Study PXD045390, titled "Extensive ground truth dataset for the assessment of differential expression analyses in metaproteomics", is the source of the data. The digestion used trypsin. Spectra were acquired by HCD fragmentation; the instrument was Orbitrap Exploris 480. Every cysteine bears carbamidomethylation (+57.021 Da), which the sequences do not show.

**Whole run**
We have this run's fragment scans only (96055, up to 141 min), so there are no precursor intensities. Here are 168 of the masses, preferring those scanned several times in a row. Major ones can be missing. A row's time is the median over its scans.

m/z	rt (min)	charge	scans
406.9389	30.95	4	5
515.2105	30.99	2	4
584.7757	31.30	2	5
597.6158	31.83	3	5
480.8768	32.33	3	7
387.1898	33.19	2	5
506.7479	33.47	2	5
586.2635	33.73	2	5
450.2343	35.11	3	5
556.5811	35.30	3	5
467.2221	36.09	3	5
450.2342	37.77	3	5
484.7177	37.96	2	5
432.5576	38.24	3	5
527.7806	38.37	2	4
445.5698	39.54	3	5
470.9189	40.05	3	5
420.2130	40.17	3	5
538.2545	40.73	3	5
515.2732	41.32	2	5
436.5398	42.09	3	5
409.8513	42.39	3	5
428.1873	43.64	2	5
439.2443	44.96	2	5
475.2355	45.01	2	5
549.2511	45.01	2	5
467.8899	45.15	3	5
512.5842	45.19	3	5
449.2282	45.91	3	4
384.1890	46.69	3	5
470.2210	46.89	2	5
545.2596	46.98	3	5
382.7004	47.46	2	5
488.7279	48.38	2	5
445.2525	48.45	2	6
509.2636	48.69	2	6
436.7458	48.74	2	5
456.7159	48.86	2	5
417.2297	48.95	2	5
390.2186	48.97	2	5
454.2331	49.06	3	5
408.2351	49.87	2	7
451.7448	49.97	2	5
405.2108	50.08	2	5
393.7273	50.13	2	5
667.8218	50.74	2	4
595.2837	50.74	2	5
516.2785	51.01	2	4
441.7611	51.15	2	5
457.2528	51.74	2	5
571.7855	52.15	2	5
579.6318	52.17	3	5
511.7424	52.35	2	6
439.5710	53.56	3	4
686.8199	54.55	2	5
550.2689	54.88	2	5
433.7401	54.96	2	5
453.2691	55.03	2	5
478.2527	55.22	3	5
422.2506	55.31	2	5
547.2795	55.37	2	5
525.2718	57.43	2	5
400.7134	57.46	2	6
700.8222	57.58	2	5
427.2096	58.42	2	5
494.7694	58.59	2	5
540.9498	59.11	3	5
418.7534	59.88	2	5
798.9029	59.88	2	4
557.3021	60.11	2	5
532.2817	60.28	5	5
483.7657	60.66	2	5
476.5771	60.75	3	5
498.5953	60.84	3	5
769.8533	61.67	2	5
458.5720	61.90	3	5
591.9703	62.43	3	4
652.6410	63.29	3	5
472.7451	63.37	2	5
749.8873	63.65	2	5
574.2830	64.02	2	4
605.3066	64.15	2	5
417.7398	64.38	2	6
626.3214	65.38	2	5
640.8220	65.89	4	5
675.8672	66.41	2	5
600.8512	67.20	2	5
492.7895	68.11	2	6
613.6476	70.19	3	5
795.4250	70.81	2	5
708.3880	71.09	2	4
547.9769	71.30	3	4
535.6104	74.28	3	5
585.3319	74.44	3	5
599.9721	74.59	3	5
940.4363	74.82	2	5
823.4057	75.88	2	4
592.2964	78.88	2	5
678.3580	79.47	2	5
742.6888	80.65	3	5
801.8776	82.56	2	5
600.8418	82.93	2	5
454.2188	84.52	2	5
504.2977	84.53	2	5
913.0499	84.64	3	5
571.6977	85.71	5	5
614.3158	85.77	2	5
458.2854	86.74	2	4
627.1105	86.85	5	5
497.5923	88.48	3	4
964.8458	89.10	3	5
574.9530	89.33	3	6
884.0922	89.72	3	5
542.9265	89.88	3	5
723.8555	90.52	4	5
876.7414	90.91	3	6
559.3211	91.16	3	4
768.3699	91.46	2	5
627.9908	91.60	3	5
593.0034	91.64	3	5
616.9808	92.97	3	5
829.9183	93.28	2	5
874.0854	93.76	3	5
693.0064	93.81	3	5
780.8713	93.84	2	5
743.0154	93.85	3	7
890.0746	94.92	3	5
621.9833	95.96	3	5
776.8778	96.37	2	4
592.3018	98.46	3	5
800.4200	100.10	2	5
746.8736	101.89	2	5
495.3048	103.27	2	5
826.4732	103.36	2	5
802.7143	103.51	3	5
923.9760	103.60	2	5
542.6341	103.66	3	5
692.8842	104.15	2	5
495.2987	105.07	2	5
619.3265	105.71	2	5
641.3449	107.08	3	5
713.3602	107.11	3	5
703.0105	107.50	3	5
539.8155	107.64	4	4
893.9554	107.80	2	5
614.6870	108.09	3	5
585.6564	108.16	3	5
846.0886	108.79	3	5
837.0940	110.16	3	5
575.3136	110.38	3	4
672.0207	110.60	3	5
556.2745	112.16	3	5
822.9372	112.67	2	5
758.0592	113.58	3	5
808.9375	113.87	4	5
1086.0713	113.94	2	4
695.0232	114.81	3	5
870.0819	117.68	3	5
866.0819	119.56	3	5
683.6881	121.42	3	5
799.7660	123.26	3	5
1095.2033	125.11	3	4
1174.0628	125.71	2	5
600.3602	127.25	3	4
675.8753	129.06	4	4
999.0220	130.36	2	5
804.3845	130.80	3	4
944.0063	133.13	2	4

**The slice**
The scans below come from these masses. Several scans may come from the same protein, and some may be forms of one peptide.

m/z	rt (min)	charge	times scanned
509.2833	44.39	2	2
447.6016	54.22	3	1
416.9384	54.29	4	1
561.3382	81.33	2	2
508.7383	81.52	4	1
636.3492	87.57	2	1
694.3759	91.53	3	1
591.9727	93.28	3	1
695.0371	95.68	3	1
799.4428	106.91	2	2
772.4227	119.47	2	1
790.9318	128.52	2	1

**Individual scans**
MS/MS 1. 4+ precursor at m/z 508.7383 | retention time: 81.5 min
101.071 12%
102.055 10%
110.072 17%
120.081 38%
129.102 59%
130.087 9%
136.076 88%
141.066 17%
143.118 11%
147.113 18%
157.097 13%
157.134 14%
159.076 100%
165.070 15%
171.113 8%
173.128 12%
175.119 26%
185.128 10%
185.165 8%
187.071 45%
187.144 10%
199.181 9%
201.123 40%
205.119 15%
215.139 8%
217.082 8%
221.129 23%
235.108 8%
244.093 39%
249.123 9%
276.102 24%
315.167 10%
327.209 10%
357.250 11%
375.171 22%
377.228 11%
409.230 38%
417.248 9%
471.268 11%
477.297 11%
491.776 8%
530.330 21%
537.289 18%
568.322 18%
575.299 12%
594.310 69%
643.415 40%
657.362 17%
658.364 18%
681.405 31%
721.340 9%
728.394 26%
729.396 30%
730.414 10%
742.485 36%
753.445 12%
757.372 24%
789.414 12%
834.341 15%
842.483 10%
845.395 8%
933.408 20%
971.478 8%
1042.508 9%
Assignment: DAGVTFFDHADVYGGAPHR (confidence 0.99)
Source protein: Aldo-keto reductase/oxidoreductase (pRL120118, Q1M4Y7, Rhizobium johnstonii)
Peak identities:
101.071 12% (unknown)
102.055 10% (unknown)
110.072 17% (imm. H)
120.081 38% (imm. F)
129.102 59% (internal GV-28)
130.087 9% (unknown)
136.076 88% (imm. Y)
141.066 17% (unknown)
143.118 11% (unknown)
147.113 18% (unknown)
157.097 13% (internal GV)
157.134 14% (unknown)
159.076 100% (a2)
165.070 15% (unknown)
171.113 8% (unknown)
173.128 12% (internal VT-28)
175.119 26% (y1)
185.128 10% (unknown)
185.165 8% (unknown)
187.071 45% (b2)
187.144 10% (unknown)
199.181 9% (unknown)
201.123 40% (internal VT)
205.119 15% (y3^2+)
215.139 8% (unknown)
217.082 8% (unknown)
221.129 23% (internal TF-28)
235.108 8% (unknown)
244.093 39% (b3)
249.123 9% (internal TF)
276.102 24% (unknown)
315.167 10% (unknown)
327.209 10% (unknown)
357.250 11% (unknown)
375.171 22% (unknown)
377.228 11% (unknown)
409.230 38% (y3)
417.248 9% (unknown)
471.268 11% (unknown)
477.297 11% (unknown)
491.776 8% (unknown)
530.330 21% (unknown)
537.289 18% (y5)
568.322 18% (unknown)
575.299 12% (unknown)
594.310 69% (y6)
643.415 40% (unknown)
657.362 17% (unknown)
658.364 18% (unknown)
681.405 31% (unknown)
721.340 9% (y13^2+)
728.394 26% (unknown)
729.396 30% (unknown)
730.414 10% (unknown)
742.485 36% (unknown)
753.445 12% (unknown)
757.372 24% (y7)
789.414 12% (unknown)
834.341 15% (unknown)
842.483 10% (unknown)
845.395 8% (y15^2+)
933.408 20% (unknown)
971.478 8% (y9)
1042.508 9% (y10)
Likely interfering peptide: SGRPIGILADLQGPK, 3+, precursor 507.96. Ions: 147.113 = y1, 568.322 = b6, 657.362 = y6, 681.405 = b7, 728.394 = y7

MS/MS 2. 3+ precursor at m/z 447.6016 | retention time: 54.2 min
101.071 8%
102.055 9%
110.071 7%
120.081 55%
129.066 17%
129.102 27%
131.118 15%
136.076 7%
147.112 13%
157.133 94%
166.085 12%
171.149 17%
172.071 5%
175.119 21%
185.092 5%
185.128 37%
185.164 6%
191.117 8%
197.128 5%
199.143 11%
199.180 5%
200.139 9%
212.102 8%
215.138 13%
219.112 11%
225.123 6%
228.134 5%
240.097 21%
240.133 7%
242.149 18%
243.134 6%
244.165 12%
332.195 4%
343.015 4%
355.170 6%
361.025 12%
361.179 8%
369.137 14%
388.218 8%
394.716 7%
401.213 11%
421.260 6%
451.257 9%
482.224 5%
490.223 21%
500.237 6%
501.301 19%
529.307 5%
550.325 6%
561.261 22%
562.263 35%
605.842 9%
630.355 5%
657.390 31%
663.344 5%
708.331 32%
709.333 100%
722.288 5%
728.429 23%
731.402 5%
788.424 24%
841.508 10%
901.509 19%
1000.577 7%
Assignment: IQVVLGTTKPER (confidence 0.99)
Source protein: Aldo-keto reductase/oxidoreductase (pRL120118, Q1M4Y7, Rhizobium johnstonii)
Peak identities:
101.071 8% (imm. Q)
102.055 9% (imm. E)
110.071 7% (unknown)
120.081 55% (unknown)
129.066 17% (unknown)
129.102 27% (unknown)
131.118 15% (unknown)
136.076 7% (unknown)
147.112 13% (unknown)
157.133 94% (unknown)
166.085 12% (unknown)
171.149 17% (unknown)
172.071 5% (unknown)
175.119 21% (y1)
185.092 5% (unknown)
185.128 37% (unknown)
185.164 6% (unknown)
191.117 8% (unknown)
197.128 5% (unknown)
199.143 11% (unknown)
199.180 5% (unknown)
200.139 9% (unknown)
212.102 8% (unknown)
215.138 13% (unknown)
219.112 11% (unknown)
225.123 6% (b2-17)
228.134 5% (unknown)
240.097 21% (unknown)
240.133 7% (unknown)
242.149 18% (b2)
243.134 6% (unknown)
244.165 12% (unknown)
332.195 4% (unknown)
343.015 4% (unknown)
355.170 6% (unknown)
361.025 12% (unknown)
361.179 8% (unknown)
369.137 14% (unknown)
388.218 8% (unknown)
394.716 7% (y7^2+)
401.213 11% (y3)
421.260 6% (unknown)
451.257 9% (y8^2+)
482.224 5% (unknown)
490.223 21% (unknown)
500.237 6% (unknown)
501.301 19% (unknown)
529.307 5% (y4)
550.325 6% (y10^2+)
561.261 22% (unknown)
562.263 35% (unknown)
605.842 9% (y11-17^2+)
630.355 5% (y5)
657.390 31% (unknown)
663.344 5% (unknown)
708.331 32% (unknown)
709.333 100% (unknown)
722.288 5% (unknown)
728.429 23% (unknown)
731.402 5% (y6)
788.424 24% (y7)
841.508 10% (unknown)
901.509 19% (y8)
1000.577 7% (y9)
Likely interfering peptide: EQEILAGVEKPK, 3+, precursor 447.58. Ions: 147.112 = y1, 244.165 = y2, 500.237 = b4, 501.301 = y4, 657.390 = y6, 728.429 = y7, 841.508 = y8

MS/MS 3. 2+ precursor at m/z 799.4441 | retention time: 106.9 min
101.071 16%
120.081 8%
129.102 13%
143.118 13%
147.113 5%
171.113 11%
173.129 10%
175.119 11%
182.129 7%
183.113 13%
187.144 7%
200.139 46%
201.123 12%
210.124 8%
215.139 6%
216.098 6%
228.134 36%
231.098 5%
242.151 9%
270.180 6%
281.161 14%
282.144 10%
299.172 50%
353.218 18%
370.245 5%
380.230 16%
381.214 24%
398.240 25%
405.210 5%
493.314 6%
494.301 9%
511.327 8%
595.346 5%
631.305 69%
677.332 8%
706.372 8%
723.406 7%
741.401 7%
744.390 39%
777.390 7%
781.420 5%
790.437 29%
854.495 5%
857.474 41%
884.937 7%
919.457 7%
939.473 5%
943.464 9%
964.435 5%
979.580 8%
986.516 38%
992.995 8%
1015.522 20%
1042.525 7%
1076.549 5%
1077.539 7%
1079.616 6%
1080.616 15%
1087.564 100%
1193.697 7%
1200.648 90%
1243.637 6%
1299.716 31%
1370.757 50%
Assignment: QVAVLTEILPETER (confidence 0.99)
Source protein: Poly(A) polymerase (papS, Q1MDJ3, Rhizobium johnstonii)
Peak identities:
101.071 16% (a1)
120.081 8% (unknown)
129.102 13% (unknown)
143.118 13% (internal VA-28)
147.113 5% (unknown)
171.113 11% (internal VA)
173.129 10% (unknown)
175.119 11% (y1)
182.129 7% (unknown)
183.113 13% (unknown)
187.144 7% (internal LT-28)
200.139 46% (a2)
201.123 12% (unknown)
210.124 8% (b2-18)
215.139 6% (internal LT)
216.098 6% (unknown)
228.134 36% (b2)
231.098 5% (internal TE)
242.151 9% (unknown)
270.180 6% (internal VAV)
281.161 14% (b3-18)
282.144 10% (b3-17)
299.172 50% (b3)
353.218 18% (unknown)
370.245 5% (a4)
380.230 16% (b4-18)
381.214 24% (b4-17)
398.240 25% (b4)
405.210 5% (y3)
493.314 6% (b5-18)
494.301 9% (b5-17)
511.327 8% (b5)
595.346 5% (b6-17)
631.305 69% (y5)
677.332 8% (unknown)
706.372 8% (unknown)
723.406 7% (b7-18)
741.401 7% (unknown)
744.390 39% (y6)
777.390 7% (unknown)
781.420 5% (unknown)
790.437 29% (prec-18^2+)
854.495 5% (b8)
857.474 41% (y7)
884.937 7% (unknown)
919.457 7% (unknown)
939.473 5% (unknown)
943.464 9% (unknown)
964.435 5% (unknown)
979.580 8% (unknown)
986.516 38% (y8)
992.995 8% (unknown)
1015.522 20% (unknown)
1042.525 7% (unknown)
1076.549 5% (unknown)
1077.539 7% (unknown)
1079.616 6% (unknown)
1080.616 15% (unknown)
1087.564 100% (y9)
1193.697 7% (unknown)
1200.648 90% (y10)
1243.637 6% (unknown)
1299.716 31% (y11)
1370.757 50% (y12)

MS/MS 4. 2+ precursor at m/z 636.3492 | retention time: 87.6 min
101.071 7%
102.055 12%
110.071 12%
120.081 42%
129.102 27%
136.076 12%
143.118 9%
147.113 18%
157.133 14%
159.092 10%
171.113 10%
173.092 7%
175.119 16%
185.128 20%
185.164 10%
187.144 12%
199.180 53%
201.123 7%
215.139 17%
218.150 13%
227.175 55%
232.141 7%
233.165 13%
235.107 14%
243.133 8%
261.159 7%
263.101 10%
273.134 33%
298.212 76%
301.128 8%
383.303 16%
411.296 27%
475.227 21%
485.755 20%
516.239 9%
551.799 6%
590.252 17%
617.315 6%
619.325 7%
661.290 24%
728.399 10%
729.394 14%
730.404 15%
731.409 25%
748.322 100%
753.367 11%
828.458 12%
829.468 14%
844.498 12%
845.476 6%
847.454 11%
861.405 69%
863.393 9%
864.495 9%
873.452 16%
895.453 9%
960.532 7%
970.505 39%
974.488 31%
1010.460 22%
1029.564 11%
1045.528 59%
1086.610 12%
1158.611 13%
Assignment: ILALLSADGGEGR (confidence 0.99)
Source protein: Poly(A) polymerase (papS, Q1MDJ3, Rhizobium johnstonii)
Peak identities:
101.071 7% (unknown)
102.055 12% (imm. E)
110.071 12% (unknown)
120.081 42% (unknown)
129.102 27% (unknown)
136.076 12% (unknown)
143.118 9% (unknown)
147.113 18% (unknown)
157.133 14% (internal LA-28)
159.092 10% (unknown)
171.113 10% (unknown)
173.092 7% (unknown)
175.119 16% (y1)
185.128 20% (internal LA)
185.164 10% (unknown)
187.144 12% (unknown)
199.180 53% (a2)
201.123 7% (internal LS)
215.139 17% (unknown)
218.150 13% (unknown)
227.175 55% (b2)
232.141 7% (y2)
233.165 13% (unknown)
235.107 14% (unknown)
243.133 8% (unknown)
261.159 7% (unknown)
263.101 10% (unknown)
273.134 33% (unknown)
298.212 76% (b3)
301.128 8% (unknown)
383.303 16% (a4)
411.296 27% (b4)
475.227 21% (y5)
485.755 20% (unknown)
516.239 9% (unknown)
551.799 6% (unknown)
590.252 17% (y6)
617.315 6% (unknown)
619.325 7% (unknown)
661.290 24% (y7)
728.399 10% (unknown)
729.394 14% (unknown)
730.404 15% (unknown)
731.409 25% (unknown)
748.322 100% (y8)
753.367 11% (unknown)
828.458 12% (unknown)
829.468 14% (unknown)
844.498 12% (unknown)
845.476 6% (unknown)
847.454 11% (unknown)
861.405 69% (y9)
863.393 9% (unknown)
864.495 9% (unknown)
873.452 16% (unknown)
895.453 9% (unknown)
960.532 7% (unknown)
970.505 39% (unknown)
974.488 31% (y10)
1010.460 22% (unknown)
1029.564 11% (unknown)
1045.528 59% (y11)
1086.610 12% (unknown)
1158.611 13% (y12)

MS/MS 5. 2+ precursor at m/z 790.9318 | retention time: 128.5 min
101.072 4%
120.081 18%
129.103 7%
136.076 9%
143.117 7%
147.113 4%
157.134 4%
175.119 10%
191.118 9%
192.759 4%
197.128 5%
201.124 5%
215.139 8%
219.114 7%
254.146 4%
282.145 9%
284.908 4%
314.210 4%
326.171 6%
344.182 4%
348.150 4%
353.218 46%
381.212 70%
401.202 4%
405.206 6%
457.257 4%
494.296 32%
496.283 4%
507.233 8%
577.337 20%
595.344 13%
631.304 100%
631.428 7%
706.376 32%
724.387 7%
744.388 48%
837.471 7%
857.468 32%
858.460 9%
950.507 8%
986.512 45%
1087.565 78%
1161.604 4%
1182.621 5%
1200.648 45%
Compared with scan 3, the neutral mass is about 17.02 Da lighter. Shared peaks include that scan's y1, y3, y5, y6, y7, y8, y9 and y10. Moved by the same mass: that scan's b3 to 282.145, b4 to 381.212, b5 to 494.296, b8 to 837.471.
Assignment: (pyro)-QVAVLTEILPETER (confidence 0.99)
Source protein: Poly(A) polymerase (papS, Q1MDJ3, Rhizobium johnstonii)
Peak identities:
101.072 4% (imm. Q)
120.081 18% (unknown)
129.103 7% (unknown)
136.076 9% (unknown)
143.117 7% (unknown)
147.113 4% (unknown)
157.134 4% (unknown)
175.119 10% (y1)
191.118 9% (unknown)
192.759 4% (unknown)
197.128 5% (internal LT-18)
201.124 5% (unknown)
215.139 8% (internal LT)
219.114 7% (unknown)
254.146 4% (a3)
282.145 9% (b3)
284.908 4% (unknown)
314.210 4% (internal VLT)
326.171 6% (internal LTE-18)
344.182 4% (internal LTE)
348.150 4% (unknown)
353.218 46% (a4)
381.212 70% (b4)
401.202 4% (unknown)
405.206 6% (y3)
457.257 4% (unknown)
494.296 32% (b5)
496.283 4% (unknown)
507.233 8% (unknown)
577.337 20% (b6-18)
595.344 13% (b6)
631.304 100% (y5)
631.428 7% (unknown)
706.376 32% (b7-18)
724.387 7% (b7)
744.388 48% (y6)
837.471 7% (b8)
857.468 32% (y7)
858.460 9% (unknown)
950.507 8% (unknown)
986.512 45% (y8)
1087.565 78% (y9)
1161.604 4% (unknown)
1182.621 5% (y10-18)
1200.648 45% (y10)

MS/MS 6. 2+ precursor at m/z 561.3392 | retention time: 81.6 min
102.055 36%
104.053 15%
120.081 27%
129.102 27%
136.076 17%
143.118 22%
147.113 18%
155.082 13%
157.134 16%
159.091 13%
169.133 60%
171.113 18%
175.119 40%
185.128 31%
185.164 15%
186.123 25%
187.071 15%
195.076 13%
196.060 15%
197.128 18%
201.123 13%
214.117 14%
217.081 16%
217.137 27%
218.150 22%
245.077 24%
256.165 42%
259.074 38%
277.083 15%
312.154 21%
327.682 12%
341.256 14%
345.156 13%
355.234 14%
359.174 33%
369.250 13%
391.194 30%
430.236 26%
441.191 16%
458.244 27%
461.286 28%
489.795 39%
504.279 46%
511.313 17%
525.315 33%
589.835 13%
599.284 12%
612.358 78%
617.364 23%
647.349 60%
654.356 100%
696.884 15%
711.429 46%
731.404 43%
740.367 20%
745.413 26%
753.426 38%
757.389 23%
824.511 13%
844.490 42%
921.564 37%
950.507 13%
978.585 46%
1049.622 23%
Assignment: LAAIVPPDVAR (confidence 0.98)
Source protein: Poly(A) polymerase (papS, Q1MDJ3, Rhizobium johnstonii)
Peak identities:
102.055 36% (unknown)
104.053 15% (unknown)
120.081 27% (unknown)
129.102 27% (unknown)
136.076 17% (unknown)
143.118 22% (unknown)
147.113 18% (unknown)
155.082 13% (unknown)
157.134 16% (a2)
159.091 13% (unknown)
169.133 60% (unknown)
171.113 18% (unknown)
175.119 40% (y1)
185.128 31% (b2)
185.164 15% (unknown)
186.123 25% (unknown)
187.071 15% (unknown)
195.076 13% (unknown)
196.060 15% (unknown)
197.128 18% (unknown)
201.123 13% (unknown)
214.117 14% (unknown)
217.081 16% (unknown)
217.137 27% (unknown)
218.150 22% (unknown)
245.077 24% (unknown)
256.165 42% (b3)
259.074 38% (unknown)
277.083 15% (unknown)
312.154 21% (unknown)
327.682 12% (y6^2+)
341.256 14% (a4)
345.156 13% (unknown)
355.234 14% (unknown)
359.174 33% (unknown)
369.250 13% (b4)
391.194 30% (unknown)
430.236 26% (unknown)
441.191 16% (unknown)
458.244 27% (unknown)
461.286 28% (unknown)
489.795 39% (unknown)
504.279 46% (unknown)
511.313 17% (unknown)
525.315 33% (unknown)
589.835 13% (unknown)
599.284 12% (unknown)
612.358 78% (unknown)
617.364 23% (unknown)
647.349 60% (unknown)
654.356 100% (y6)
696.884 15% (unknown)
711.429 46% (unknown)
731.404 43% (unknown)
740.367 20% (unknown)
745.413 26% (unknown)
753.426 38% (y7)
757.389 23% (unknown)
824.511 13% (unknown)
844.490 42% (unknown)
921.564 37% (unknown)
950.507 13% (unknown)
978.585 46% (unknown)
1049.622 23% (unknown)
Likely interfering peptide: IMNVIGEPVDEAGPLVTAHKR, 4+, precursor 562.30. Ions: 359.174 = b3, 458.244 = b4, 511.313 = y4, 612.358 = y5, 711.429 = y6, 757.389 = b7, 824.511 = y7, 921.564 = y8, 978.585 = y9, 1049.622 = y10

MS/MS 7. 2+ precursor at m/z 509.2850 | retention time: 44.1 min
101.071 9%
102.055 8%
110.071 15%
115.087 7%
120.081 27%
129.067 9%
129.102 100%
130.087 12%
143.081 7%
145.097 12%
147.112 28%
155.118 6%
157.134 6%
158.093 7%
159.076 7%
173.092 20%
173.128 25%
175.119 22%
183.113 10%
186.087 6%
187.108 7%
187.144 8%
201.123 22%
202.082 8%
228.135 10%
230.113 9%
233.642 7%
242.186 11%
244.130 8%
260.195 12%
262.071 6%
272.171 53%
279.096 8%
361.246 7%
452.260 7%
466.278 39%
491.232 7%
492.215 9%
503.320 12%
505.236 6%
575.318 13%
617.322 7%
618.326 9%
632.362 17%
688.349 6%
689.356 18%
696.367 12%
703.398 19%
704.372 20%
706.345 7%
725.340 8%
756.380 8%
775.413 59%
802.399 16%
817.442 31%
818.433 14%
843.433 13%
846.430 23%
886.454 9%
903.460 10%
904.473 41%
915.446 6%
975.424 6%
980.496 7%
Assignment: LSNAEAATLK (confidence 0.99)
Source protein: Poly(A) polymerase (papS, Q1MDJ3, Rhizobium johnstonii)
Peak identities:
101.071 9% (unknown)
102.055 8% (imm. E)
110.071 15% (unknown)
115.087 7% (unknown)
120.081 27% (unknown)
129.067 9% (unknown)
129.102 100% (y1-18)
130.087 12% (y1-17)
143.081 7% (unknown)
145.097 12% (unknown)
147.112 28% (y1)
155.118 6% (unknown)
157.134 6% (unknown)
158.093 7% (unknown)
159.076 7% (unknown)
173.092 20% (unknown)
173.128 25% (a2)
175.119 22% (unknown)
183.113 10% (b2-18)
186.087 6% (unknown)
187.108 7% (unknown)
187.144 8% (unknown)
201.123 22% (b2)
202.082 8% (unknown)
228.135 10% (unknown)
230.113 9% (unknown)
233.642 7% (unknown)
242.186 11% (y2-18)
244.130 8% (internal AAT)
260.195 12% (y2)
262.071 6% (unknown)
272.171 53% (unknown)
279.096 8% (unknown)
361.246 7% (y3)
452.260 7% (unknown)
466.278 39% (unknown)
491.232 7% (unknown)
492.215 9% (unknown)
503.320 12% (y5)
505.236 6% (unknown)
575.318 13% (unknown)
617.322 7% (unknown)
618.326 9% (unknown)
632.362 17% (y6)
688.349 6% (unknown)
689.356 18% (unknown)
696.367 12% (unknown)
703.398 19% (y7)
704.372 20% (unknown)
706.345 7% (unknown)
725.340 8% (unknown)
756.380 8% (unknown)
775.413 59% (unknown)
802.399 16% (unknown)
817.442 31% (y8)
818.433 14% (unknown)
843.433 13% (unknown)
846.430 23% (unknown)
886.454 9% (y9-18)
903.460 10% (unknown)
904.473 41% (y9)
915.446 6% (unknown)
975.424 6% (unknown)
980.496 7% (unknown)
Likely interfering peptide: INSTQHFTEPPPR, 3+, precursor 508.59. Ions: 175.119 = y1, 228.135 = b2, 272.171 = y2, 466.278 = y4, 696.367 = y6, 843.433 = y7, 980.496 = y8

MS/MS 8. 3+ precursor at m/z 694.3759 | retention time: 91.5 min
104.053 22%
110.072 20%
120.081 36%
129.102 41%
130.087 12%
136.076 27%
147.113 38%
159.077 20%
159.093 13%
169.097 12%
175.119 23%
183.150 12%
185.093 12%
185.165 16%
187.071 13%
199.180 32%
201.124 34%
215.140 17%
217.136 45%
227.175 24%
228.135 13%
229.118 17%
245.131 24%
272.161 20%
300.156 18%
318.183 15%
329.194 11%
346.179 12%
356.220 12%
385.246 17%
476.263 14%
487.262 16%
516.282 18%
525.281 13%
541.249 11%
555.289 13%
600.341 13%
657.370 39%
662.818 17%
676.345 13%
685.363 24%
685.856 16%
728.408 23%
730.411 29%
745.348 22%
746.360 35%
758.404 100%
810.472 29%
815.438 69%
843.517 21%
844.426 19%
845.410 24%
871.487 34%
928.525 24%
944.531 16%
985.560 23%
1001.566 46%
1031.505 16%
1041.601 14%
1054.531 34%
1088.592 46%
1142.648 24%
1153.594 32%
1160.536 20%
Assignment: KPQFPLNGGDVISAGIASGPR (confidence 0.99)
Source protein: Poly(A) polymerase (papS, Q1MDJ3, Rhizobium johnstonii)
Peak identities:
104.053 22% (unknown)
110.072 20% (unknown)
120.081 36% (imm. F)
129.102 41% (unknown)
130.087 12% (unknown)
136.076 27% (unknown)
147.113 38% (unknown)
159.077 20% (unknown)
159.093 13% (unknown)
169.097 12% (b3-17^2+)
175.119 23% (y1)
183.150 12% (unknown)
185.093 12% (unknown)
185.165 16% (unknown)
187.071 13% (unknown)
199.180 32% (unknown)
201.124 34% (unknown)
215.140 17% (unknown)
217.136 45% (unknown)
227.175 24% (unknown)
228.135 13% (unknown)
229.118 17% (unknown)
245.131 24% (unknown)
272.161 20% (internal ISA)
300.156 18% (unknown)
318.183 15% (unknown)
329.194 11% (y3)
346.179 12% (unknown)
356.220 12% (b6^2+)
385.246 17% (unknown)
476.263 14% (unknown)
487.262 16% (y5)
516.282 18% (unknown)
525.281 13% (unknown)
541.249 11% (unknown)
555.289 13% (unknown)
600.341 13% (y6)
657.370 39% (y7)
662.818 17% (unknown)
676.345 13% (unknown)
685.363 24% (unknown)
685.856 16% (y15^2+)
728.408 23% (y8)
730.411 29% (unknown)
745.348 22% (unknown)
746.360 35% (unknown)
758.404 100% (unknown)
810.472 29% (unknown)
815.438 69% (y9)
843.517 21% (unknown)
844.426 19% (unknown)
845.410 24% (unknown)
871.487 34% (unknown)
928.525 24% (y10)
944.531 16% (unknown)
985.560 23% (unknown)
1001.566 46% (unknown)
1031.505 16% (unknown)
1041.601 14% (unknown)
1054.531 34% (b10)
1088.592 46% (unknown)
1142.648 24% (unknown)
1153.594 32% (b11)
1160.536 20% (unknown)

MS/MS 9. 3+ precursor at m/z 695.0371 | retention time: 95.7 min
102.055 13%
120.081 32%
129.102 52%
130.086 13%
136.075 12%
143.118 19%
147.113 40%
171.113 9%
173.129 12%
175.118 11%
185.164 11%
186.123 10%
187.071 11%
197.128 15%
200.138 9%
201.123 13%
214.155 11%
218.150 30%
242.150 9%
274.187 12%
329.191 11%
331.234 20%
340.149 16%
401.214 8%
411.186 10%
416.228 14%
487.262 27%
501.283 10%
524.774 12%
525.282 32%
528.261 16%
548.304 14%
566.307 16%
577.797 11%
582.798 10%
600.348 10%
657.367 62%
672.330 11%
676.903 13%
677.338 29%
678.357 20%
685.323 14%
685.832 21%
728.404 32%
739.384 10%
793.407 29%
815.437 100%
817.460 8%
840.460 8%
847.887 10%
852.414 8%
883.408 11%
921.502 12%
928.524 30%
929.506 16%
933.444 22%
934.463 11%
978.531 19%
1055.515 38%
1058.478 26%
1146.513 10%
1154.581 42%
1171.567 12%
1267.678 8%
Assignment: KPQFPLN(deam)GGDVISAGIASGPR at M+1 (confidence 0.90)
Source protein: Poly(A) polymerase (papS, Q1MDJ3, Rhizobium johnstonii)
Peak identities:
102.055 13% (unknown)
120.081 32% (imm. F)
129.102 52% (unknown)
130.086 13% (unknown)
136.075 12% (unknown)
143.118 19% (unknown)
147.113 40% (unknown)
171.113 9% (unknown)
173.129 12% (unknown)
175.118 11% (y1)
185.164 11% (unknown)
186.123 10% (unknown)
187.071 11% (unknown)
197.128 15% (unknown)
200.138 9% (unknown)
201.123 13% (unknown)
214.155 11% (unknown)
218.150 30% (unknown)
242.150 9% (internal AGI)
274.187 12% (unknown)
329.191 11% (y3)
331.234 20% (unknown)
340.149 16% (unknown)
401.214 8% (unknown)
411.186 10% (unknown)
416.228 14% (y4)
487.262 27% (y5)
501.283 10% (b4)
524.774 12% (unknown)
525.282 32% (unknown)
528.261 16% (b10^2+)
548.304 14% (unknown)
566.307 16% (unknown)
577.797 11% (b11^2+)
582.798 10% (unknown)
600.348 10% (y6)
657.367 62% (y7)
672.330 11% (unknown)
676.903 13% (unknown)
677.338 29% (y15-18^2+)
678.357 20% (unknown)
685.323 14% (unknown)
685.832 21% (unknown)
728.404 32% (y8)
739.384 10% (unknown)
793.407 29% (unknown)
815.437 100% (y9)
817.460 8% (unknown)
840.460 8% (unknown)
847.887 10% (unknown)
852.414 8% (unknown)
883.408 11% (unknown)
921.502 12% (unknown)
928.524 30% (y10)
929.506 16% (unknown)
933.444 22% (unknown)
934.463 11% (unknown)
978.531 19% (unknown)
1055.515 38% (b10)
1058.478 26% (unknown)
1146.513 10% (unknown)
1154.581 42% (b11)
1171.567 12% (unknown)
1267.678 8% (b12)

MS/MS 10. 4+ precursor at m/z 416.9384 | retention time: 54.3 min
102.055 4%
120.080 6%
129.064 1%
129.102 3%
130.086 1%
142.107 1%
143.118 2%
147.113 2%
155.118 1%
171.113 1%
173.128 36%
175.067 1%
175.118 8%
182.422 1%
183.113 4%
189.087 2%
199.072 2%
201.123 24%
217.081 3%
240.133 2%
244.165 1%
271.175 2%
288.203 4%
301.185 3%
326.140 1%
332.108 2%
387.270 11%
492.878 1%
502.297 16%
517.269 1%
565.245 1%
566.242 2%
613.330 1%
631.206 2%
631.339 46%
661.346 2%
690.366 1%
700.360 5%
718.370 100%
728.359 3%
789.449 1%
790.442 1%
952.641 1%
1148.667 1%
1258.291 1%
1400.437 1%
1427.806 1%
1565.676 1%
Assignment: no peptide assigned

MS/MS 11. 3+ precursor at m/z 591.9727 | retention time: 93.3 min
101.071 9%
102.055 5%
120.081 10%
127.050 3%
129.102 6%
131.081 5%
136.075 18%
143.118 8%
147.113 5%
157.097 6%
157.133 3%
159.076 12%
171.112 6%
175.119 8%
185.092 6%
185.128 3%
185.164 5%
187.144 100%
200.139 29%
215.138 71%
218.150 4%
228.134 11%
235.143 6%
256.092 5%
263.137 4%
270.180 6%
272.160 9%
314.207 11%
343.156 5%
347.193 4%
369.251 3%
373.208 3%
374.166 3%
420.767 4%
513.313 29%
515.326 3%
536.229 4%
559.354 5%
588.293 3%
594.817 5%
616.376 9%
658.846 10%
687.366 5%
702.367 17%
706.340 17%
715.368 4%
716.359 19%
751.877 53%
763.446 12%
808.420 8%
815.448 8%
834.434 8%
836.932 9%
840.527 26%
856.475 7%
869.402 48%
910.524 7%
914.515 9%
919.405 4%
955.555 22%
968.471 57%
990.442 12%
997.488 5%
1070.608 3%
Assignment: TGIADQAWFRDPALGR (confidence 0.65) or TGLADQAWFRDPALGR (confidence 0.35)
The I/L forms fit the peaks equally well.
Source protein: Poly(A) polymerase (papS, Q1MDJ3, Rhizobium johnstonii)
Peak identities (best match):
101.071 9% (imm. Q)
102.055 5% (unknown)
120.081 10% (imm. F)
127.050 3% (unknown)
129.102 6% (unknown)
131.081 5% (a2)
136.075 18% (unknown)
143.118 8% (unknown)
147.113 5% (unknown)
157.097 6% (unknown)
157.133 3% (unknown)
159.076 12% (b2)
171.112 6% (unknown)
175.119 8% (y1)
185.092 6% (unknown)
185.128 3% (unknown)
185.164 5% (unknown)
187.144 100% (unknown)
200.139 29% (unknown)
215.138 71% (unknown)
218.150 4% (unknown)
228.134 11% (unknown)
235.143 6% (unknown)
256.092 5% (unknown)
263.137 4% (unknown)
270.180 6% (unknown)
272.160 9% (b3)
314.207 11% (unknown)
343.156 5% (unknown)
347.193 4% (unknown)
369.251 3% (unknown)
373.208 3% (unknown)
374.166 3% (unknown)
420.767 4% (unknown)
513.313 29% (y5)
515.326 3% (unknown)
536.229 4% (unknown)
559.354 5% (unknown)
588.293 3% (unknown)
594.817 5% (y10^2+)
616.376 9% (unknown)
658.846 10% (y11^2+)
687.366 5% (unknown)
702.367 17% (unknown)
706.340 17% (b13-18^2+)
715.368 4% (unknown)
716.359 19% (y12^2+)
751.877 53% (y13^2+)
763.446 12% (unknown)
808.420 8% (y14^2+)
815.448 8% (unknown)
834.434 8% (unknown)
836.932 9% (y15^2+)
840.527 26% (unknown)
856.475 7% (unknown)
869.402 48% (unknown)
910.524 7% (unknown)
914.515 9% (unknown)
919.405 4% (unknown)
955.555 22% (unknown)
968.471 57% (unknown)
990.442 12% (unknown)
997.488 5% (unknown)
1070.608 3% (unknown)
Likely interfering peptide: TLVYDPFEAK, 2+, precursor 591.81. Ions: 147.113 = y1, 215.138 = b2, 218.150 = y2, 314.207 = b3, 347.193 = y3, 869.402 = y7, 968.471 = y8

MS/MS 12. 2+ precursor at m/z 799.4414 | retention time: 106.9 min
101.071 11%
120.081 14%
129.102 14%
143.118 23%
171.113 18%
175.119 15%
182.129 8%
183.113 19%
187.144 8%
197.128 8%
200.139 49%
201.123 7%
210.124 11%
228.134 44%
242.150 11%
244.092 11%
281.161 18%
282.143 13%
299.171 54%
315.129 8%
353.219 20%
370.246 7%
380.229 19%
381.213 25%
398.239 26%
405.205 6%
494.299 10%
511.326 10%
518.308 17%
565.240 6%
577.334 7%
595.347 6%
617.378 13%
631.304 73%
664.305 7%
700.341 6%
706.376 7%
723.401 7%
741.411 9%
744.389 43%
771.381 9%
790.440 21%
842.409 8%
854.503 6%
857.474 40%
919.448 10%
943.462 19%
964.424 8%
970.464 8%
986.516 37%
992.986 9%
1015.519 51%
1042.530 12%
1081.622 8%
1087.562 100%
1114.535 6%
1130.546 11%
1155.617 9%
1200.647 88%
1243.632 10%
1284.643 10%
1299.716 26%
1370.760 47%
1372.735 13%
Same precursor as scan 3 and at about the same time. Shared peaks include scan 3's y5, y6, y7, y8, y9, y10, y11 and y12.
Assignment: QVAVLTEILPETER (confidence 0.99)
Source protein: Poly(A) polymerase (papS, Q1MDJ3, Rhizobium johnstonii)
Peak identities:
101.071 11% (a1)
120.081 14% (unknown)
129.102 14% (unknown)
143.118 23% (unknown)
171.113 18% (unknown)
175.119 15% (y1)
182.129 8% (unknown)
183.113 19% (unknown)
187.144 8% (unknown)
197.128 8% (unknown)
200.139 49% (a2)
201.123 7% (unknown)
210.124 11% (b2-18)
228.134 44% (b2)
242.150 11% (unknown)
244.092 11% (unknown)
281.161 18% (b3-18)
282.143 13% (b3-17)
299.171 54% (b3)
315.129 8% (unknown)
353.219 20% (unknown)
370.246 7% (a4)
380.229 19% (b4-18)
381.213 25% (b4-17)
398.239 26% (b4)
405.205 6% (y3)
494.299 10% (b5-17)
511.326 10% (b5)
518.308 17% (unknown)
565.240 6% (unknown)
577.334 7% (unknown)
595.347 6% (b6-17)
617.378 13% (unknown)
631.304 73% (y5)
664.305 7% (unknown)
700.341 6% (unknown)
706.376 7% (unknown)
723.401 7% (b7-18)
741.411 9% (b7)
744.389 43% (y6)
771.381 9% (unknown)
790.440 21% (prec-18^2+)
842.409 8% (unknown)
854.503 6% (b8)
857.474 40% (y7)
919.448 10% (unknown)
943.462 19% (unknown)
964.424 8% (unknown)
970.464 8% (unknown)
986.516 37% (y8)
992.986 9% (unknown)
1015.519 51% (unknown)
1042.530 12% (unknown)
1081.622 8% (unknown)
1087.562 100% (y9)
1114.535 6% (unknown)
1130.546 11% (unknown)
1155.617 9% (unknown)
1200.647 88% (y10)
1243.632 10% (unknown)
1284.643 10% (unknown)
1299.716 26% (y11)
1370.760 47% (y12)
1372.735 13% (unknown)
Likely interfering peptide: VADGAFTSDYKLDPGEDVPVFR, 3+, precursor 800.05. Ions: 171.113 = b2, 518.308 = y4, 617.378 = y5, 1015.519 = y9, 1130.546 = y10, 1243.632 = y11

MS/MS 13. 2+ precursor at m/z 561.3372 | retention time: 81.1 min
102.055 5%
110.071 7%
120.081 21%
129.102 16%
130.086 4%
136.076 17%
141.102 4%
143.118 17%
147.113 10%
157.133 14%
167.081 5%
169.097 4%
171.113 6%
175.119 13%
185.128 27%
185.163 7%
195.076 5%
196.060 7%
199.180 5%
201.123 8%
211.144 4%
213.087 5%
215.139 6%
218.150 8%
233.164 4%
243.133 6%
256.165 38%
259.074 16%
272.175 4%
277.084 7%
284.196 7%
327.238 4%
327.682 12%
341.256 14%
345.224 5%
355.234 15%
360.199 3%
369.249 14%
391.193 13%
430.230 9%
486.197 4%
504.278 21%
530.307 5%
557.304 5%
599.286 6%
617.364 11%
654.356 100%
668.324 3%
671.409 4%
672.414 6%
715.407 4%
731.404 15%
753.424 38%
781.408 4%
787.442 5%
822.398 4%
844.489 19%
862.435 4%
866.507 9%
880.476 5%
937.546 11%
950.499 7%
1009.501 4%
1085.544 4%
Same precursor as scan 6 and at about the same time. Recurring here: scan 6's b2, b3, b4, y1, y6, y6^2+ and y7.
Assignment: LAAIVPPDVAR (confidence 0.99)
Source protein: Poly(A) polymerase (papS, Q1MDJ3, Rhizobium johnstonii)
Peak identities:
102.055 5% (unknown)
110.071 7% (unknown)
120.081 21% (unknown)
129.102 16% (unknown)
130.086 4% (unknown)
136.076 17% (unknown)
141.102 4% (unknown)
143.118 17% (internal VA-28)
147.113 10% (unknown)
157.133 14% (a2)
167.081 5% (unknown)
169.097 4% (unknown)
171.113 6% (internal VA)
175.119 13% (y1)
185.128 27% (b2)
185.163 7% (unknown)
195.076 5% (unknown)
196.060 7% (unknown)
199.180 5% (unknown)
201.123 8% (unknown)
211.144 4% (unknown)
213.087 5% (internal PD)
215.139 6% (unknown)
218.150 8% (unknown)
233.164 4% (unknown)
243.133 6% (unknown)
256.165 38% (b3)
259.074 16% (unknown)
272.175 4% (unknown)
277.084 7% (unknown)
284.196 7% (internal AIV)
327.238 4% (unknown)
327.682 12% (y6^2+)
341.256 14% (a4)
345.224 5% (y3)
355.234 15% (internal AAIV)
360.199 3% (unknown)
369.249 14% (b4)
391.193 13% (unknown)
430.230 9% (unknown)
486.197 4% (unknown)
504.278 21% (unknown)
530.307 5% (unknown)
557.304 5% (y5)
599.286 6% (unknown)
617.364 11% (unknown)
654.356 100% (y6)
668.324 3% (unknown)
671.409 4% (unknown)
672.414 6% (unknown)
715.407 4% (unknown)
731.404 15% (unknown)
753.424 38% (y7)
781.408 4% (unknown)
787.442 5% (unknown)
822.398 4% (unknown)
844.489 19% (unknown)
862.435 4% (unknown)
866.507 9% (y8)
880.476 5% (unknown)
937.546 11% (y9)
950.499 7% (unknown)
1009.501 4% (unknown)
1085.544 4% (unknown)
Likely interfering peptide: EM(ox)LNILSER, 2+, precursor 560.79. Ions: 277.084 = b2, 391.193 = y3, 504.278 = y4, 617.364 = y5, 731.404 = y6, 844.489 = y7

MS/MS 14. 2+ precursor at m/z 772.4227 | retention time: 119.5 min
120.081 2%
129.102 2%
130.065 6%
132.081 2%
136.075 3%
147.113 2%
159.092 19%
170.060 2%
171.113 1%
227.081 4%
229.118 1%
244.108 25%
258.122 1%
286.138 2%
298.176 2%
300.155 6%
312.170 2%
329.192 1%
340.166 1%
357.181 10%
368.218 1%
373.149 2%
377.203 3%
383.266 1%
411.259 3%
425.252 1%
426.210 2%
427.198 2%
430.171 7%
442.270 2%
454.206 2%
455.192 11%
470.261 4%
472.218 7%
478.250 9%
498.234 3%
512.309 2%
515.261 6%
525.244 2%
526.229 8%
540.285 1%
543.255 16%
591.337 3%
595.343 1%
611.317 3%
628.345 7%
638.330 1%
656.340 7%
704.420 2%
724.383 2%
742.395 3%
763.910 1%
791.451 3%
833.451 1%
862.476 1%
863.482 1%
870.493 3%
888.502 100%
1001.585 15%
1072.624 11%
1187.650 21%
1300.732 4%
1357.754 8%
Assignment: WGIDAIPSLITTEK (confidence 0.99)
Source protein: Poly(A) polymerase (papS, Q1MDJ3, Rhizobium johnstonii)
Peak identities:
120.081 2% (unknown)
129.102 2% (y1-18)
130.065 6% (unknown)
132.081 2% (unknown)
136.075 3% (unknown)
147.113 2% (y1)
159.092 19% (imm. W)
170.060 2% (unknown)
171.113 1% (internal GI)
227.081 4% (unknown)
229.118 1% (internal ID)
244.108 25% (b2)
258.122 1% (unknown)
286.138 2% (internal GID)
298.176 2% (internal IPS)
300.155 6% (internal IDA)
312.170 2% (unknown)
329.192 1% (unknown)
340.166 1% (unknown)
357.181 10% (unknown)
368.218 1% (unknown)
373.149 2% (unknown)
377.203 3% (y3)
383.266 1% (unknown)
411.259 3% (internal IPSL)
425.252 1% (unknown)
426.210 2% (unknown)
427.198 2% (unknown)
430.171 7% (unknown)
442.270 2% (unknown)
454.206 2% (b4-18)
455.192 11% (unknown)
470.261 4% (unknown)
472.218 7% (b4)
478.250 9% (y4)
498.234 3% (unknown)
512.309 2% (internal PSLIT)
515.261 6% (a5)
525.244 2% (b5-18)
526.229 8% (unknown)
540.285 1% (unknown)
543.255 16% (b5)
591.337 3% (y5)
595.343 1% (unknown)
611.317 3% (unknown)
628.345 7% (a6)
638.330 1% (b6-18)
656.340 7% (b6)
704.420 2% (y6)
724.383 2% (unknown)
742.395 3% (unknown)
763.910 1% (prec-17^2+)
791.451 3% (y7)
833.451 1% (unknown)
862.476 1% (unknown)
863.482 1% (unknown)
870.493 3% (y8-18)
888.502 100% (y8)
1001.585 15% (y9)
1072.624 11% (y10)
1187.650 21% (y11)
1300.732 4% (y12)
1357.754 8% (y13)

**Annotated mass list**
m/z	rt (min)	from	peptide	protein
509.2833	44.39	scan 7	LSNAEAATLK	papS
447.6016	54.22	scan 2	IQVVLGTTKPER	Aldo-keto reductase/oxidoreductase (Q1M4Y7)
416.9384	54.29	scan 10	unassigned	-
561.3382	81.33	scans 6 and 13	LAAIVPPDVAR	papS
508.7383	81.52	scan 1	DAGVTFFDHADVYGGAPHR	Aldo-keto reductase/oxidoreductase (Q1M4Y7)
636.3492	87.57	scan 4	ILALLSADGGEGR	papS
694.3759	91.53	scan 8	KPQFPLNGGDVISAGIASGPR	papS
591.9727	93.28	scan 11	TGIADQAWFRDPALGR (I or L uncertain)	papS
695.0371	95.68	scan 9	KPQFPLN(deam)GGDVISAGIASGPR at M+1	papS
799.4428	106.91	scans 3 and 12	QVAVLTEILPETER	papS
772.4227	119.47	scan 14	WGIDAIPSLITTEK	papS
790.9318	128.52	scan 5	(pyro)-QVAVLTEILPETER	papS

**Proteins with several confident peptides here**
- Scans 1 and 2: 2 peptides of Aldo-keto reductase/oxidoreductase (pRL120118, Q1M4Y7, Rhizobium johnstonii). These scans cover residues 40-58 and 269-280 of its 309 residues.
- Scans 3, 4, 5, 6, 7, 8, 9, 11, 12, 13 and 14: 7 peptides of Poly(A) polymerase (papS, Q1MDJ3, Rhizobium johnstonii). These scans cover residues 2-30, 227-254, 266-276, 286-295 and 364-384 of its 417 residues.